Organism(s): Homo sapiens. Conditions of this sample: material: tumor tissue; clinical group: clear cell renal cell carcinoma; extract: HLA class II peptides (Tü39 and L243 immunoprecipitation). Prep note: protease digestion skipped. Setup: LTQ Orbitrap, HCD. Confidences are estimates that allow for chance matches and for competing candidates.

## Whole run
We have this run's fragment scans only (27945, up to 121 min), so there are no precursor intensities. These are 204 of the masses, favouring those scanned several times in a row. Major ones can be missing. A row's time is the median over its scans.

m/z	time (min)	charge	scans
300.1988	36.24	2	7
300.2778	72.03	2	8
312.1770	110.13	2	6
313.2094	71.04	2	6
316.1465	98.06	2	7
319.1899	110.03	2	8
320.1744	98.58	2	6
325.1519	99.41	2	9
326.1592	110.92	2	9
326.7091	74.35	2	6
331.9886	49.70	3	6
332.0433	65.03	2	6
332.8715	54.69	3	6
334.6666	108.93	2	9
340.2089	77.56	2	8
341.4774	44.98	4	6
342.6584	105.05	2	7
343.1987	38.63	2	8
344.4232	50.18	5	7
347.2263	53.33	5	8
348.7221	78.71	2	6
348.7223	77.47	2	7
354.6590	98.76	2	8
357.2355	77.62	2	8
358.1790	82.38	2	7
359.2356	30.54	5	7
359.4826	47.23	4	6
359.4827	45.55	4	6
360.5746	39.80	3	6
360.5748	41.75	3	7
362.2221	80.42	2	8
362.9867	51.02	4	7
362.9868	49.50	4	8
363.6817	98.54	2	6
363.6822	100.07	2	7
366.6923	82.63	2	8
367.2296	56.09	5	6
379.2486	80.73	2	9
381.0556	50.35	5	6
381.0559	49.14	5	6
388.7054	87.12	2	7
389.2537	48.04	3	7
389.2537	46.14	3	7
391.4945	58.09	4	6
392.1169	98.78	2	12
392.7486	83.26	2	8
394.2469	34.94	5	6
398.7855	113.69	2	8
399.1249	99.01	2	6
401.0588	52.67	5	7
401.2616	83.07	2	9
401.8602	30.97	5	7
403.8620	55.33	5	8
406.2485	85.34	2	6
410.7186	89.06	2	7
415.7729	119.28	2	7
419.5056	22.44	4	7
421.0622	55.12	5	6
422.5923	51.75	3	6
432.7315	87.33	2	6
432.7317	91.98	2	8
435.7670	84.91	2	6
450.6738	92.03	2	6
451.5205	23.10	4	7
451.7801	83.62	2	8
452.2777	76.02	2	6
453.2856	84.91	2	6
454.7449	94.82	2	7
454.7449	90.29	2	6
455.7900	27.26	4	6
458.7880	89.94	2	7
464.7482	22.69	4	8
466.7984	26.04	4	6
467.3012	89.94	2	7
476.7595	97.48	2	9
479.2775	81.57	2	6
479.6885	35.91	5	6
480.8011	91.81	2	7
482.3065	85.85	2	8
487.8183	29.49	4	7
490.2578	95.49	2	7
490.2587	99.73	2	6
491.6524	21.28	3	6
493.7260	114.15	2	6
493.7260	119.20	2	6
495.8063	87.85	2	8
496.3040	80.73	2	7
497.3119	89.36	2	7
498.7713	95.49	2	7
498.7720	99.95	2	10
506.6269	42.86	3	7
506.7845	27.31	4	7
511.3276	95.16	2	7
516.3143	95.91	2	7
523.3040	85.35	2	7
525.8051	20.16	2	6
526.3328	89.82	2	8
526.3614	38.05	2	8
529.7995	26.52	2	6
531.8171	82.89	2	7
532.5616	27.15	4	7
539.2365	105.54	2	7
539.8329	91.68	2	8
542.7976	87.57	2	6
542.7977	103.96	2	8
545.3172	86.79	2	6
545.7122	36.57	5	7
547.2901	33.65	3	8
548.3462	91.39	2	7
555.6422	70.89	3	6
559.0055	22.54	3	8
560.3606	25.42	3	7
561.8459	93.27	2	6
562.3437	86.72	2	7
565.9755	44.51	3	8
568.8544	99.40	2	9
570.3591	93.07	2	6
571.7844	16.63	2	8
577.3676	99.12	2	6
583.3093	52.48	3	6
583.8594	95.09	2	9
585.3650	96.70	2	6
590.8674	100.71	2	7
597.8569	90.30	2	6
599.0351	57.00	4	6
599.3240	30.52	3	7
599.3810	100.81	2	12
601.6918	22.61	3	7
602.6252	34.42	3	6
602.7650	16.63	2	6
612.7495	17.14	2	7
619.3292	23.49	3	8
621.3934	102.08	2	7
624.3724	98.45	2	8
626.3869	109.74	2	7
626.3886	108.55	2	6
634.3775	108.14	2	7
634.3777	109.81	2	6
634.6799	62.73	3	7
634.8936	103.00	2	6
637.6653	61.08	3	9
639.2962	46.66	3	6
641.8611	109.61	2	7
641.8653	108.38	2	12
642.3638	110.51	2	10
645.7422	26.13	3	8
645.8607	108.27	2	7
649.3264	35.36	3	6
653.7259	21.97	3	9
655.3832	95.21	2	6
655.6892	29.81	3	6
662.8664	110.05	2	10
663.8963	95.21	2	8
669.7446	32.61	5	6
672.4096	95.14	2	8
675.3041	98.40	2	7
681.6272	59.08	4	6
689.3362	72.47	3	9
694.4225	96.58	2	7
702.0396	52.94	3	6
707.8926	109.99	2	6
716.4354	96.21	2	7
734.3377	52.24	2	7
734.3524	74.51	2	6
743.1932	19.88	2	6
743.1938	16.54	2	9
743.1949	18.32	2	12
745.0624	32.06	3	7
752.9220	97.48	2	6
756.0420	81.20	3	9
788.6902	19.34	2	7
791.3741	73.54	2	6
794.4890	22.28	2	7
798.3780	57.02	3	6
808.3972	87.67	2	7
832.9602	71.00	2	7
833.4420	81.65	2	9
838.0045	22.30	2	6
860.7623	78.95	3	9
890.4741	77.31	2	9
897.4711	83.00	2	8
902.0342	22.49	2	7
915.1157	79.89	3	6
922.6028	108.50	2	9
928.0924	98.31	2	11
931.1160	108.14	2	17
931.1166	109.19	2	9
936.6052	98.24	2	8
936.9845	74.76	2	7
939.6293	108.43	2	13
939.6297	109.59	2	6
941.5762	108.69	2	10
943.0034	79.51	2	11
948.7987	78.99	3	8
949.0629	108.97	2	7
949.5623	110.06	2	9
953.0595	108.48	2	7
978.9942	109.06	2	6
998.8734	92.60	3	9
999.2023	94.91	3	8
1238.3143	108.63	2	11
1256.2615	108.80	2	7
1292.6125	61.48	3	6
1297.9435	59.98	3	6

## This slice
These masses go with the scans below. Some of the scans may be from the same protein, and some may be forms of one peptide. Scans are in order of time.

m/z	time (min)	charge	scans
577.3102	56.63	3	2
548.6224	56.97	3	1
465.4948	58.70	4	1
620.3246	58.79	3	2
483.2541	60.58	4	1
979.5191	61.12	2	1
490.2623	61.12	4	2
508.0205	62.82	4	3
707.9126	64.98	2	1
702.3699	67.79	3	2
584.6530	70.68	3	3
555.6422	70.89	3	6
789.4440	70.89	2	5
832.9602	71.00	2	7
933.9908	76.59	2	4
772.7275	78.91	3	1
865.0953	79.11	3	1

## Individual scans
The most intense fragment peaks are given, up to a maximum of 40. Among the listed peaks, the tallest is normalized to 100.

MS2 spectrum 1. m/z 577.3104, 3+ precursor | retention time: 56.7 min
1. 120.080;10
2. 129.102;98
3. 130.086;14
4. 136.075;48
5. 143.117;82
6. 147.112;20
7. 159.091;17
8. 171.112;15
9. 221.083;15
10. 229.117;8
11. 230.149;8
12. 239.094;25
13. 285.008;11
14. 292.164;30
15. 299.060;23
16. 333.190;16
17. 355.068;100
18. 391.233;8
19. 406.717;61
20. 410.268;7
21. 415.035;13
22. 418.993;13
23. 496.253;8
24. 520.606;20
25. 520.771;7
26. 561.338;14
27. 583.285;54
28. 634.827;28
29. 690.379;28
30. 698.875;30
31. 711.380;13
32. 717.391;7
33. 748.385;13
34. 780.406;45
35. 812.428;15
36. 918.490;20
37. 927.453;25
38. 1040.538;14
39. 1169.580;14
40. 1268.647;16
Identified fragments: 147.112 (y1) | 333.190 (y2) | 496.253 (y3) | 583.285 (y4) | 711.380 (y5) | 812.428 (y6) | 406.717 (y6(2+)) | 927.453 (y7) | 1040.538 (y8) | 520.771 (y8(2+)) | 1169.580 (y9) | 1268.647 (y10) | 634.827 (y10(2+)) | 698.875 (y11(2+)) | 780.406 (y12(2+)) | 520.606 (y12(3+)) | 171.112 (b2) | 561.338 (b5) | 690.379 (b6) | 918.490 (b8) | 129.102 (y1-H2O) | 130.086 (y1-NH3) | 143.117 (a2) | 229.117 (int. VE) | 230.149 (int. TK) | 292.164 (int. YK) | 391.233 (int. YKV) | 136.075 (imm. Y) | 159.091 (imm. W)
Likeliest peptide: GIYKVEIDTKSYWK
Posterior probability: 0.75
Next best: GLYKVELDTKSYWK (0.25)
The sequence fits with Ile and with Leu.
From: Transthyretin (TTR, P02766)

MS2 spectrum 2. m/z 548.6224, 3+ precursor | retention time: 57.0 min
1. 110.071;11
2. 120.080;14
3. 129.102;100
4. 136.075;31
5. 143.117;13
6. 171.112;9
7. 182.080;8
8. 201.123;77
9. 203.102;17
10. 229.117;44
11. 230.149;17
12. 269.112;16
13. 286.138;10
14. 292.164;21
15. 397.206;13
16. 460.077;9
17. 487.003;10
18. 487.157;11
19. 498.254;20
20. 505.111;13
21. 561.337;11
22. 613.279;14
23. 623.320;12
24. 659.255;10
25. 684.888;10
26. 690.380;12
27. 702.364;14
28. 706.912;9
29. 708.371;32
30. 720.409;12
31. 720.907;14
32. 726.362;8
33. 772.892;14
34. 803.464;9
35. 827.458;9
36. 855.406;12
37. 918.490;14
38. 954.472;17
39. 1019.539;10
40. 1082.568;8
Identified fragments: 182.080 (y1) | 269.112 (y2) | 397.206 (y3) | 498.254 (y4) | 613.279 (y5) | 726.362 (y6) | 855.406 (y7) | 954.472 (y8) | 1082.568 (y9) | 623.320 (y10(2+)) | 708.371 (y12(2+)) | 772.892 (y13(2+)) | 229.117 (b2) | 286.138 (b3) | 690.380 (b6) | 918.490 (b8) | 201.123 (a2) | 143.117 (int. GI-CO) | 171.112 (int. GI) | 230.149 (int. TK) | 292.164 (int. YK) | 136.075 (imm. Y)
Likeliest peptide: VEGIYKVEIDTKSY
Posterior probability: 0.75
Next best: VEGLYKVELDTKSY (0.25)
The sequence fits with Ile and with Leu.
From: Transthyretin (TTR, P02766)

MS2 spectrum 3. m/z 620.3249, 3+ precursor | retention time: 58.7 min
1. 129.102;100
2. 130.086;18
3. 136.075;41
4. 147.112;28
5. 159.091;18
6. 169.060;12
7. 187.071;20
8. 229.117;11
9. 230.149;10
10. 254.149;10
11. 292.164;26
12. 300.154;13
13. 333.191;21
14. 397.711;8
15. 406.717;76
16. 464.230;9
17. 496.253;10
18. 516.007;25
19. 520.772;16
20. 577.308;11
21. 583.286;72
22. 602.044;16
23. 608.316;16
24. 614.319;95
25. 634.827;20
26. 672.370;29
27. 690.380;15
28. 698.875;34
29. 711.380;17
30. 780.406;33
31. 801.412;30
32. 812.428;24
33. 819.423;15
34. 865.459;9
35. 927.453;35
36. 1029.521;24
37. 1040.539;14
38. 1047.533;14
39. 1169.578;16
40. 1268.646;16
Identified fragments: 147.112 (y1) | 333.191 (y2) | 496.253 (y3) | 583.286 (y4) | 711.380 (y5) | 812.428 (y6) | 406.717 (y6(2+)) | 927.453 (y7) | 464.230 (y7(2+)) | 1040.539 (y8) | 520.772 (y8(2+)) | 1169.578 (y9) | 1268.646 (y10) | 634.827 (y10(2+)) | 698.875 (y11(2+)) | 780.406 (y12(2+)) | 865.459 (y14(2+)) | 577.308 (y14(3+)) | 187.071 (b2) | 300.154 (b3) | 690.380 (b6) | 819.423 (b7) | 1047.533 (b9) | 129.102 (y1-H2O) | 130.086 (y1-NH3) | 397.711 (y6-H2O(2+)) | 169.060 (b2-H2O) | 672.370 (b6-H2O) | 801.412 (b7-H2O) | 1029.521 (b9-H2O) | 614.319 (precursor-H2O(3+)) | 229.117 (int. VE) | 230.149 (int. TK) | 292.164 (int. YK) | 136.075 (imm. Y) | 159.091 (imm. W)
Likeliest peptide: EGIYKVEIDTKSYWK
Posterior probability: 0.75
Next best: EGLYKVELDTKSYWK (0.25)
The sequence fits with Ile and with Leu.
From: Transthyretin (TTR, P02766)

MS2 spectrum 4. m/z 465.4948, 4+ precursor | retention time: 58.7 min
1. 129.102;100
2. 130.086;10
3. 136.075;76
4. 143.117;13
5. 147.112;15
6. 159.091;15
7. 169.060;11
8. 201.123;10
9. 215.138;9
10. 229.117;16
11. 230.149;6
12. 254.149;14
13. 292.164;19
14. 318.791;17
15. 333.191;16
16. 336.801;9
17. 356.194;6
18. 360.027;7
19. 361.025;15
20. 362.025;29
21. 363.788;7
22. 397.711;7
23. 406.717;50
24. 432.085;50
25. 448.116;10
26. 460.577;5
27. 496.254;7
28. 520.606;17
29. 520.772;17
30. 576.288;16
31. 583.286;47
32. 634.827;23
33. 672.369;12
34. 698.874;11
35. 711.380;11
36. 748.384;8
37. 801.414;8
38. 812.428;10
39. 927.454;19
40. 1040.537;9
Identified fragments: 147.112 (y1) | 333.191 (y2) | 496.254 (y3) | 583.286 (y4) | 711.380 (y5) | 356.194 (y5(2+)) | 812.428 (y6) | 406.717 (y6(2+)) | 927.454 (y7) | 1040.537 (y8) | 520.772 (y8(2+)) | 634.827 (y10(2+)) | 698.874 (y11(2+)) | 520.606 (y12(3+)) | 129.102 (y1-H2O) | 130.086 (y1-NH3) | 397.711 (y6-H2O(2+)) | 576.288 (y9-H2O(2+)) | 169.060 (b2-H2O) | 672.369 (b6-H2O) | 801.414 (b7-H2O) | 201.123 (int. VE-CO) | 229.117 (int. VE) | 230.149 (int. TK) | 292.164 (int. YK) | 136.075 (imm. Y) | 159.091 (imm. W)
Likeliest peptide: EGIYKVEIDTKSYWK
Posterior probability: 0.75
Next best: EGLYKVELDTKSYWK (0.25)
The sequence fits with Ile and with Leu.
From: Transthyretin (TTR, P02766)

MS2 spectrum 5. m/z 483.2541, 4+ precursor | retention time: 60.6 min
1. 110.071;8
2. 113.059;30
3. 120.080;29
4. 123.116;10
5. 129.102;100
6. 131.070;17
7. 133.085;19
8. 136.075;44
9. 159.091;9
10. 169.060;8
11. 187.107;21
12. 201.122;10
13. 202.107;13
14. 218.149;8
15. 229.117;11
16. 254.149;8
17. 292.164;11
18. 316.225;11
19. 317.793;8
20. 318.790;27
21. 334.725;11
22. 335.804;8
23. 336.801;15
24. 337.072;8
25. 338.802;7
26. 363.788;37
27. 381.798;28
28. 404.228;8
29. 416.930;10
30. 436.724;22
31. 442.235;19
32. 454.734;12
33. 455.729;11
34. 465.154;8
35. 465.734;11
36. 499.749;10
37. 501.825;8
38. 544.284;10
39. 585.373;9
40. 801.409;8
Identified fragments: 218.149 (y2) | 404.228 (y3) | 442.235 (y7(2+)) | 499.749 (y8(2+)) | 544.284 (y13(3+)) | 201.122 (y2-NH3) | 169.060 (b2-H2O) | 801.409 (b7-H2O) | 136.075 (imm. Y) | 159.091 (imm. W)
Likeliest peptide: EGIYKVEIDTKSYWKA
Posterior probability: 0.90
Next best: none
From: Transthyretin (TTR, P02766)

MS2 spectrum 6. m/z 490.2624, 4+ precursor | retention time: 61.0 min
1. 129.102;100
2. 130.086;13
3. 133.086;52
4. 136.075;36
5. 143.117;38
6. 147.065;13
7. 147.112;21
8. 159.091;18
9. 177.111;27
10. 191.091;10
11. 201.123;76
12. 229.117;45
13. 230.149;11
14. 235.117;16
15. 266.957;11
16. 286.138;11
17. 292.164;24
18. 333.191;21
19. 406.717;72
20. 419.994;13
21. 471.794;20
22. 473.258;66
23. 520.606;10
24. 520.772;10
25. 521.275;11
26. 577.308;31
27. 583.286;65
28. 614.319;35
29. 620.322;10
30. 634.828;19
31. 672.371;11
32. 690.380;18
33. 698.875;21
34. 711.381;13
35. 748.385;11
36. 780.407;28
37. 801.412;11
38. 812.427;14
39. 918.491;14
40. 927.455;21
Identified fragments: 147.112 (y1) | 333.191 (y2) | 583.286 (y4) | 711.381 (y5) | 812.427 (y6) | 406.717 (y6(2+)) | 927.455 (y7) | 520.772 (y8(2+)) | 634.828 (y10(2+)) | 698.875 (y11(2+)) | 780.407 (y12(2+)) | 520.606 (y12(3+)) | 577.308 (y14(3+)) | 620.322 (y15(3+)) | 229.117 (b2) | 286.138 (b3) | 690.380 (b6) | 918.491 (b8) | 129.102 (y1-H2O) | 130.086 (y1-NH3) | 672.371 (b6-H2O) | 201.123 (a2) | 230.149 (int. TK) | 292.164 (int. YK) | 136.075 (imm. Y) | 159.091 (imm. W) | 521.275 (y8(2+)+i)
Likeliest peptide: VEGIYKVEIDTKSYWK
Posterior probability: 0.75
Next best: VEGLYKVELDTKSYWK (0.25)
The sequence fits with Ile and with Leu.
From: Transthyretin (TTR, P02766)

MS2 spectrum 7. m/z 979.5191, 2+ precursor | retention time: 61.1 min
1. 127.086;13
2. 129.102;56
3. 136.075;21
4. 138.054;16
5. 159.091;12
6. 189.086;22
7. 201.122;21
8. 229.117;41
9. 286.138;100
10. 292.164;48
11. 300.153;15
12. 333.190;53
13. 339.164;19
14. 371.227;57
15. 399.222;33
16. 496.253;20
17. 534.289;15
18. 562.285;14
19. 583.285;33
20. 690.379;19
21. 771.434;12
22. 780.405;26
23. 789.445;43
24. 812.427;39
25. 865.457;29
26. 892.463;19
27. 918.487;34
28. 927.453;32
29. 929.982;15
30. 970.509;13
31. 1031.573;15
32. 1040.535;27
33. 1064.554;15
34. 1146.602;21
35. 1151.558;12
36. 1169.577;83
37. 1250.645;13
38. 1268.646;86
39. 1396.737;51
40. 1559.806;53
Identified fragments: 333.190 (y2) | 496.253 (y3) | 583.285 (y4) | 812.427 (y6) | 927.453 (y7) | 1040.535 (y8) | 1169.577 (y9) | 1268.646 (y10) | 1396.737 (y11) | 1559.806 (y12) | 780.405 (y12(2+)) | 865.457 (y14(2+)) | 929.982 (y15(2+)) | 229.117 (b2) | 286.138 (b3) | 399.222 (b4) | 562.285 (b5) | 690.379 (b6) | 789.445 (b7) | 918.487 (b8) | 1031.573 (b9) | 1146.602 (b10) | 129.102 (y1-H2O) | 1151.558 (y9-H2O) | 1250.645 (y10-H2O) | 771.434 (b7-H2O) | 201.122 (a2) | 371.227 (a4) | 534.289 (a5) | 970.509 (precursor-H2O(2+)) | 292.164 (int. YK) | 300.153 (int. EGI) | 136.075 (imm. Y) | 159.091 (imm. W)
Likeliest peptide: VEGIYKVEIDTKSYWK
Posterior probability: 0.75
Next best: VEGLYKVELDTKSYWK (0.25)
The sequence fits with Ile and with Leu.
From: Transthyretin (TTR, P02766)

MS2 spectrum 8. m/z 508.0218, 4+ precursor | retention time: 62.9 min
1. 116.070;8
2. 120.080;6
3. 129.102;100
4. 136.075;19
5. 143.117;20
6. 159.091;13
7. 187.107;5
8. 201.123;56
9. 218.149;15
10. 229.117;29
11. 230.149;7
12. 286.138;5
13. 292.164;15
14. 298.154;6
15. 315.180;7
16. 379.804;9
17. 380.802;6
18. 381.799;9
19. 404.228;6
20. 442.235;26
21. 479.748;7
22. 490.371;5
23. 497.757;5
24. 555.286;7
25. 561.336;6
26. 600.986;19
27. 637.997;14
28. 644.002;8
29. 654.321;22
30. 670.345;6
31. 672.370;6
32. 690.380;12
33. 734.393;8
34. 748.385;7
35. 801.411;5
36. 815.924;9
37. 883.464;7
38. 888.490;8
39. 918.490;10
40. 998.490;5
Against scan 5, this peptide measures about 99.07 Da heavier. Recurring here: that scan's y2, y3 and y7(2+).
Identified fragments: 218.149 (y2) | 404.228 (y3) | 654.321 (y5) | 883.464 (y7) | 442.235 (y7(2+)) | 998.490 (y8) | 670.345 (y11(2+)) | 734.393 (y12(2+)) | 815.924 (y13(2+)) | 600.986 (y15(3+)) | 644.002 (y16(3+)) | 229.117 (b2) | 286.138 (b3) | 690.380 (b6) | 918.490 (b8) | 672.370 (b6-H2O) | 201.123 (a2) | 230.149 (int. TK) | 292.164 (int. YK) | 315.180 (int. WK) | 136.075 (imm. Y) | 159.091 (imm. W)
Likeliest peptide: VEGIYKVEIDTKSYWKA
Posterior probability: 0.99
Next best: none
From: Transthyretin (TTR, P02766)

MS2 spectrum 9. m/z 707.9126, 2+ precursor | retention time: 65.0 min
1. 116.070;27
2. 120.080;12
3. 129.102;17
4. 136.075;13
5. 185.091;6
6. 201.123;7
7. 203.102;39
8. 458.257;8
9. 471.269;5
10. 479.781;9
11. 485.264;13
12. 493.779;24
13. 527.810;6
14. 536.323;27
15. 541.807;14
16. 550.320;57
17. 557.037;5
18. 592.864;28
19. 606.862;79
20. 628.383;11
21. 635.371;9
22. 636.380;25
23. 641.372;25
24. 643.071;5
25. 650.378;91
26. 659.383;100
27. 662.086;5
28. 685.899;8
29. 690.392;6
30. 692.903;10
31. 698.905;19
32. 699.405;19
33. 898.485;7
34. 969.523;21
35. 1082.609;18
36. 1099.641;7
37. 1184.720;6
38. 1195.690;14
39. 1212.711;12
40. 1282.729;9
Identified fragments: 116.070 (y1) | 203.102 (y2) | 458.257 (b8(2+)) | 493.779 (b9(2+)) | 1099.641 (b10) | 550.320 (b10(2+)) | 1212.711 (b11) | 606.862 (b11(2+)) | 650.378 (b12(2+)) | 185.091 (y2-H2O) | 898.485 (b8-NH3) | 969.523 (b9-NH3) | 485.264 (b9-NH3(2+)) | 1082.609 (b10-NH3) | 541.807 (b10-NH3(2+)) | 1195.690 (b11-NH3) | 1282.729 (b12-NH3) | 641.372 (b12-H2O(2+)) | 1184.720 (a11) | 698.905 (precursor-H2O(2+)) | 201.123 (int. LS) | 136.075 (imm. Y) | 699.405 (precursor-H2O(2+)+i)
Likeliest peptide: GPRRYTIAALLSP
Posterior probability: 0.90
Next best: none
From: Transthyretin (TTR, P02766)

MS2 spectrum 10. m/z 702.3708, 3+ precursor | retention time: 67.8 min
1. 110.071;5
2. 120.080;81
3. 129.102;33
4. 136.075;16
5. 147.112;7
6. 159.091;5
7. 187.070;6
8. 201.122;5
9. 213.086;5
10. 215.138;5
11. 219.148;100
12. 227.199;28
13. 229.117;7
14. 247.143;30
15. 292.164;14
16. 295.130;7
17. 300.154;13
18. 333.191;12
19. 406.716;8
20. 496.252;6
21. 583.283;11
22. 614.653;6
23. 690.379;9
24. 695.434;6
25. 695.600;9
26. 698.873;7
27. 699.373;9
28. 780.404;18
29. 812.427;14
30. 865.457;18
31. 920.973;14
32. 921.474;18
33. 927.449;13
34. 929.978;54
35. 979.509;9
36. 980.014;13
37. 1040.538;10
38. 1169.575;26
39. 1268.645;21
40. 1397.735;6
Identified fragments: 147.112 (y1) | 333.191 (y2) | 496.252 (y3) | 583.283 (y4) | 812.427 (y6) | 406.716 (y6(2+)) | 927.449 (y7) | 1040.538 (y8) | 1169.575 (y9) | 1268.645 (y10) | 698.873 (y11(2+)) | 780.404 (y12(2+)) | 865.457 (y14(2+)) | 929.978 (y15(2+)) | 979.509 (y16(2+)) | 247.143 (b2) | 129.102 (y1-H2O) | 920.973 (y15-H2O(2+)) | 219.148 (a2) | 187.070 (int. EG) | 201.122 (int. VE-CO) | 229.117 (int. VE) | 292.164 (int. YK) | 300.154 (int. EGI) | 120.080 (imm. F) | 136.075 (imm. Y) | 159.091 (imm. W) | 699.373 (y11(2+)+i) | 921.474 (y15-H2O(2+)+i) | 980.014 (y16(2+)+i)
Likeliest peptide: FVEGIYKVEIDTKSYWK
Posterior probability: 0.75
Next best: FVEGLYKVELDTKSYWK (0.25)
The sequence fits with Ile and with Leu.
From: Transthyretin (TTR, P02766)

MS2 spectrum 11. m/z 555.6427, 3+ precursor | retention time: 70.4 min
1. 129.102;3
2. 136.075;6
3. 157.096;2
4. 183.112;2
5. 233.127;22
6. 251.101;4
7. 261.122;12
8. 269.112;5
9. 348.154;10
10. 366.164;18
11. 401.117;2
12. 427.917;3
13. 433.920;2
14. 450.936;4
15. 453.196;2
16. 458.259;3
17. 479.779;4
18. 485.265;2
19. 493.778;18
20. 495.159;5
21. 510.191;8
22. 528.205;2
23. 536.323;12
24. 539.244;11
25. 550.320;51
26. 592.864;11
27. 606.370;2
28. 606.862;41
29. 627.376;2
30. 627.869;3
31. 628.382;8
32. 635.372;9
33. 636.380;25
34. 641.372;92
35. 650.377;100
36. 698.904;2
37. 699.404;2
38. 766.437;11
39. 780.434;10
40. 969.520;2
Compared with scan 9, the neutral mass is about 250.10 Da heavier. Shared peaks include scan 9's b8(2+), b9(2+), b10(2+), b11(2+) and b12(2+). Moved by the same mass: scan 9's y1 to 366.164 (y3 here), y2 to 453.196 (y4 here).
Identified fragments: 269.112 (y2) | 366.164 (y3) | 453.196 (y4) | 458.259 (b8(2+)) | 493.778 (b9(2+)) | 550.320 (b10(2+)) | 606.862 (b11(2+)) | 650.377 (b12(2+)) | 698.904 (b13(2+)) | 780.434 (b14(2+)) | 251.101 (y2-H2O) | 348.154 (y3-H2O) | 969.520 (b9-NH3) | 485.265 (b9-NH3(2+)) | 641.372 (b12-H2O(2+)) | 233.127 (int. PY-CO) | 261.122 (int. PY) | 136.075 (imm. Y) | 699.404 (b13(2+)+i)
Likeliest peptide: GPRRYTIAALLSPYS
Posterior probability: 0.99
Next best: none
From: Transthyretin (TTR, P02766)

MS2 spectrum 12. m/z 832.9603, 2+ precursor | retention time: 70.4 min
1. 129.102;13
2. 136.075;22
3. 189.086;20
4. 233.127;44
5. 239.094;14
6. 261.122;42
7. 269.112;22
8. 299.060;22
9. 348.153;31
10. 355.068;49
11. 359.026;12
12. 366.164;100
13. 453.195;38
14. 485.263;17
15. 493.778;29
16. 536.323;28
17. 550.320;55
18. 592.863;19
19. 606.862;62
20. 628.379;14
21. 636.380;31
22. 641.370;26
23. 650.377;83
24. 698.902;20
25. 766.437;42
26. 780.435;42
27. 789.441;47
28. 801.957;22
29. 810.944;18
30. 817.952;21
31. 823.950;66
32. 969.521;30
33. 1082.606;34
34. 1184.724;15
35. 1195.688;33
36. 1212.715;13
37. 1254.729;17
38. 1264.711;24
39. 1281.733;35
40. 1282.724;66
The same neutral mass as scan 11, at another charge and at about the same time. The peaks in common include scan 11's b10(2+), b11(2+), b12(2+), b13(2+), b14(2+), y2, y3 and y4.
Identified fragments: 269.112 (y2) | 366.164 (y3) | 453.195 (y4) | 493.778 (b9(2+)) | 550.320 (b10(2+)) | 1212.715 (b11) | 606.862 (b11(2+)) | 650.377 (b12(2+)) | 698.902 (b13(2+)) | 780.435 (b14(2+)) | 348.153 (y3-H2O) | 969.521 (b9-NH3) | 485.263 (b9-NH3(2+)) | 1082.606 (b10-NH3) | 1195.688 (b11-NH3) | 1281.733 (b12-H2O) | 1282.724 (b12-NH3) | 641.370 (b12-H2O(2+)) | 1184.724 (a11) | 823.950 (precursor-H2O(2+)) | 233.127 (int. PY-CO) | 261.122 (int. PY) | 136.075 (imm. Y)
Likeliest peptide: GPRRYTIAALLSPYS
Posterior probability: 0.90
Next best: none
From: Transthyretin (TTR, P02766)

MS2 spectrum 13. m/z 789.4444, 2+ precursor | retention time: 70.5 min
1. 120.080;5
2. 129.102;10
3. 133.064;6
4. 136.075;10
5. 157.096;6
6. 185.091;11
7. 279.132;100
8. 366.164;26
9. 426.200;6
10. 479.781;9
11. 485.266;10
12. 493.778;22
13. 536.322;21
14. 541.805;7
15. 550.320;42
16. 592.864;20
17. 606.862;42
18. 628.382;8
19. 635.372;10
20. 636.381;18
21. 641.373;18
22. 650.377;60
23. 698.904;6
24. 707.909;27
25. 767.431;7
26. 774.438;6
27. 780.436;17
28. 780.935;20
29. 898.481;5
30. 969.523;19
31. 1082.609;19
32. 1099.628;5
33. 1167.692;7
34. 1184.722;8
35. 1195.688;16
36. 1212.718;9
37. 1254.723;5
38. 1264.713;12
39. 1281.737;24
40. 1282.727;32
Relative to scan 12, the neutral mass is about 87.03 Da lighter. Recurring here: scan 12's b9(2+), b10(2+), b11, b11(2+), b12(2+) and b13(2+). Shifted by that mass: that scan's y3 to 279.132 (y2 here), y4 to 366.164 (y3 here).
Identified fragments: 279.132 (y2) | 366.164 (y3) | 493.778 (b9(2+)) | 1099.628 (b10) | 550.320 (b10(2+)) | 1212.718 (b11) | 606.862 (b11(2+)) | 650.377 (b12(2+)) | 698.904 (b13(2+)) | 898.481 (b8-NH3) | 969.523 (b9-NH3) | 485.266 (b9-NH3(2+)) | 1082.609 (b10-NH3) | 541.805 (b10-NH3(2+)) | 1195.688 (b11-NH3) | 1281.737 (b12-H2O) | 1282.727 (b12-NH3) | 641.373 (b12-H2O(2+)) | 1184.722 (a11) | 780.436 (precursor-H2O(2+)) | 157.096 (int. SP-CO) | 185.091 (int. SP) | 136.075 (imm. Y) | 780.935 (precursor-H2O(2+)+i)
Likeliest peptide: GPRRYTIAALLSPY
Posterior probability: 0.90
Next best: none
From: Transthyretin (TTR, P02766)

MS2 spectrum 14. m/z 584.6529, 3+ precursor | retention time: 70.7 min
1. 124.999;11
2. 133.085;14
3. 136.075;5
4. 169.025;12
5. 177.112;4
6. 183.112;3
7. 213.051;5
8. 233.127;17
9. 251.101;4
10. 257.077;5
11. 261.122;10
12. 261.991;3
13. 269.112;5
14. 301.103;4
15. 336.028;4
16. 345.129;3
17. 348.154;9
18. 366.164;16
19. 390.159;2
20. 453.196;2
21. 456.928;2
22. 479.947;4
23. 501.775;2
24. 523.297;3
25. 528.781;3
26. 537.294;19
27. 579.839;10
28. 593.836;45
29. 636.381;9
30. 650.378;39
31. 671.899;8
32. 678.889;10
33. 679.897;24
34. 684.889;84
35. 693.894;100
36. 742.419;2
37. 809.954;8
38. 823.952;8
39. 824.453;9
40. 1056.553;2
Relative to scan 11, the neutral mass is about 87.03 Da heavier. Recurring here: scan 11's y2, y3 and y4. Moved by the same mass, divided by the ion's charge: that scan's b8(2+) to 501.775 (b9(2+) here), b9(2+) to 537.294 (b10(2+) here), b10(2+) to 593.836 (b11(2+) here), b11(2+) to 650.378 (b12(2+) here), b12(2+) to 693.894 (b13(2+) here).
Identified fragments: 269.112 (y2) | 366.164 (y3) | 453.196 (y4) | 501.775 (b9(2+)) | 537.294 (b10(2+)) | 593.836 (b11(2+)) | 650.378 (b12(2+)) | 693.894 (b13(2+)) | 742.419 (b14(2+)) | 823.952 (b15(2+)) | 251.101 (y2-H2O) | 348.154 (y3-H2O) | 1056.553 (b10-NH3) | 528.781 (b10-NH3(2+)) | 684.889 (b13-H2O(2+)) | 233.127 (int. PY-CO) | 261.122 (int. PY) | 136.075 (imm. Y) | 824.453 (b15(2+)+i)
Likeliest peptide: SGPRRYTIAALLSPYS
Posterior probability: 0.90
Next best: none
From: Transthyretin (TTR, P02766)

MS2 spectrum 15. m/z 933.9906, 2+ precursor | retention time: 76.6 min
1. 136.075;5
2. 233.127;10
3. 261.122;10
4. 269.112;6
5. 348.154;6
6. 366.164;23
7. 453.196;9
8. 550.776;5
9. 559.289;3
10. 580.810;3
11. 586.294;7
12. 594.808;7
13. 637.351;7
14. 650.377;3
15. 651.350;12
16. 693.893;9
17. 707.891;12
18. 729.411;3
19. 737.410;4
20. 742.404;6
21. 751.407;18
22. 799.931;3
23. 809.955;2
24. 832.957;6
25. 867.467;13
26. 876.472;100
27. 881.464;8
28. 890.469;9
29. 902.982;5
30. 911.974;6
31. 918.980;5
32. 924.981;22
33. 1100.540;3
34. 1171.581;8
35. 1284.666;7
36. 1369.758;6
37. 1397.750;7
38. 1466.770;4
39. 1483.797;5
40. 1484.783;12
Relative to scan 14, the neutral mass is about 115.03 Da heavier. Recurring here: that scan's y2, y3 and y4. Moved by the same mass, divided by the ion's charge: scan 14's b9(2+) to 559.289 (b10(2+) here), b10(2+) to 594.808 (b11(2+) here), b11(2+) to 651.350 (b12(2+) here), b12(2+) to 707.891 (b13(2+) here), b13(2+) to 751.407 (b14(2+) here).
Identified fragments: 269.112 (y2) | 366.164 (y3) | 453.196 (y4) | 832.957 (y15(2+)) | 876.472 (y16(2+)) | 559.289 (b10(2+)) | 594.808 (b11(2+)) | 651.350 (b12(2+)) | 707.891 (b13(2+)) | 751.407 (b14(2+)) | 799.931 (b15(2+)) | 881.464 (b16(2+)) | 348.154 (y3-H2O) | 867.467 (y16-H2O(2+)) | 1100.540 (b10-NH3) | 550.776 (b10-NH3(2+)) | 1171.581 (b11-NH3) | 586.294 (b11-NH3(2+)) | 1284.666 (b12-NH3) | 1397.750 (b13-NH3) | 1483.797 (b14-H2O) | 1484.783 (b14-NH3) | 742.404 (b14-H2O(2+)) | 924.981 (precursor-H2O(2+)) | 233.127 (int. PY-CO) | 261.122 (int. PY) | 136.075 (imm. Y)
Likeliest peptide: DSGPRRYTIAALLSPYS
Posterior probability: 0.99
Next best: none
From: Transthyretin (TTR, P02766)

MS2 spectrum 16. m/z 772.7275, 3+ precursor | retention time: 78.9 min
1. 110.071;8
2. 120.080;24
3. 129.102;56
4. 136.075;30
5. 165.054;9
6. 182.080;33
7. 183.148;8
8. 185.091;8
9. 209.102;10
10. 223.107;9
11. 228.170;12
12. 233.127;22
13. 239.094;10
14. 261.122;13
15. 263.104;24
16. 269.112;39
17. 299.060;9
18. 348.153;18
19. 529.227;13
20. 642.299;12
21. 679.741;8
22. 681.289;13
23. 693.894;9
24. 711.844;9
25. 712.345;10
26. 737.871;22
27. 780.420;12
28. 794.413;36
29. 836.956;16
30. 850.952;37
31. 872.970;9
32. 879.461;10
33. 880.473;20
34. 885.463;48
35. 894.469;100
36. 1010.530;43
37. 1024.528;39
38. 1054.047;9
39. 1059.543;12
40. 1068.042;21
Identified fragments: 182.080 (y1) | 269.112 (y2) | 529.227 (y4) | 737.871 (b14(2+)) | 794.413 (b15(2+)) | 850.952 (b16(2+)) | 894.469 (b17(2+)) | 1024.528 (b19(2+)) | 1068.042 (b20(2+)) | 885.463 (b17-H2O(2+)) | 185.091 (int. SP) | 233.127 (int. PY-CO) | 261.122 (int. PY) | 348.153 (int. SPY) | 136.075 (imm. Y)
Likeliest peptide: TANDSGPRRYTIAALLSPYSY
Posterior probability: 0.90
Next best: none
From: Transthyretin (TTR, P02766)

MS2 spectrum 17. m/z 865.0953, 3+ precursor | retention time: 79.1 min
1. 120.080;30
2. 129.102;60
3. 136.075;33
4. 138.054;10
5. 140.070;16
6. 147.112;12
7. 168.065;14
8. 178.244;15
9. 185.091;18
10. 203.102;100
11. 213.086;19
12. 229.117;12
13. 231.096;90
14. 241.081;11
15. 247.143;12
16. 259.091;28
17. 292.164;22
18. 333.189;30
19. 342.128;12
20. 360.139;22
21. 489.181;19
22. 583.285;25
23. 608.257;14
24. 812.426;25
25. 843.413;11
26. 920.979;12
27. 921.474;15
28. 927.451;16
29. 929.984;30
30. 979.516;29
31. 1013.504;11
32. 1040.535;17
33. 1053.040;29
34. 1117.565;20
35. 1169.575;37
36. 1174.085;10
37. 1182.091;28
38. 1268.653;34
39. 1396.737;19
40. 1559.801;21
Identified fragments: 147.112 (y1) | 333.189 (y2) | 583.285 (y4) | 812.426 (y6) | 927.451 (y7) | 1040.535 (y8) | 1169.575 (y9) | 1268.653 (y10) | 1396.737 (y11) | 1559.801 (y12) | 929.984 (y15(2+)) | 979.516 (y16(2+)) | 1053.040 (y17(2+)) | 1117.565 (y18(2+)) | 1182.091 (y19(2+)) | 231.096 (b2) | 360.139 (b3) | 489.181 (b4) | 129.102 (y1-H2O) | 920.979 (y15-H2O(2+)) | 921.474 (y15-NH3(2+)) | 213.086 (b2-H2O) | 342.128 (b3-H2O) | 203.102 (a2) | 229.117 (int. VE) | 241.081 (int. EE-H2O) | 247.143 (int. FV) | 259.091 (int. EE) | 292.164 (int. YK) | 120.080 (imm. F) | 136.075 (imm. Y)
Likeliest peptide: TEEEFVEGIYKVEIDTKSYWK
Posterior probability: 0.99
Next best: none
From: Transthyretin (TTR, P02766)

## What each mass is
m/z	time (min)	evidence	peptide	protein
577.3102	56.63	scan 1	GIYKVEIDTKSYWK (I or L uncertain)	TTR
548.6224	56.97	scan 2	VEGIYKVEIDTKSY (I or L uncertain)	TTR
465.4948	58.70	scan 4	EGIYKVEIDTKSYWK (I or L uncertain)	TTR
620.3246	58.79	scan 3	EGIYKVEIDTKSYWK (I or L uncertain)	TTR
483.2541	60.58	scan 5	EGIYKVEIDTKSYWKA	TTR
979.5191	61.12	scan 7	VEGIYKVEIDTKSYWK (I or L uncertain)	TTR
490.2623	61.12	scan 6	VEGIYKVEIDTKSYWK (I or L uncertain)	TTR
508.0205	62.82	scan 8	VEGIYKVEIDTKSYWKA	TTR
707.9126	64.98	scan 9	GPRRYTIAALLSP	TTR
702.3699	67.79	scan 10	FVEGIYKVEIDTKSYWK (I or L uncertain)	TTR
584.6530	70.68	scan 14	SGPRRYTIAALLSPYS	TTR
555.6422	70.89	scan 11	GPRRYTIAALLSPYS	TTR
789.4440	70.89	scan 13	GPRRYTIAALLSPY	TTR
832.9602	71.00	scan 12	GPRRYTIAALLSPYS	TTR
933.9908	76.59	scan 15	DSGPRRYTIAALLSPYS	TTR
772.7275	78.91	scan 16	TANDSGPRRYTIAALLSPYSY	TTR
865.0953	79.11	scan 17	TEEEFVEGIYKVEIDTKSYWK	TTR

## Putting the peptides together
- Scans 1, 2, 3, 4, 5, 6, 7, 8, 9, 10, 11, 12, 13, 14, 15, 16 and 17: 14 peptides of Transthyretin (TTR, P02766). These scans cover residues 80-101 and 116-136 of its 147 residues.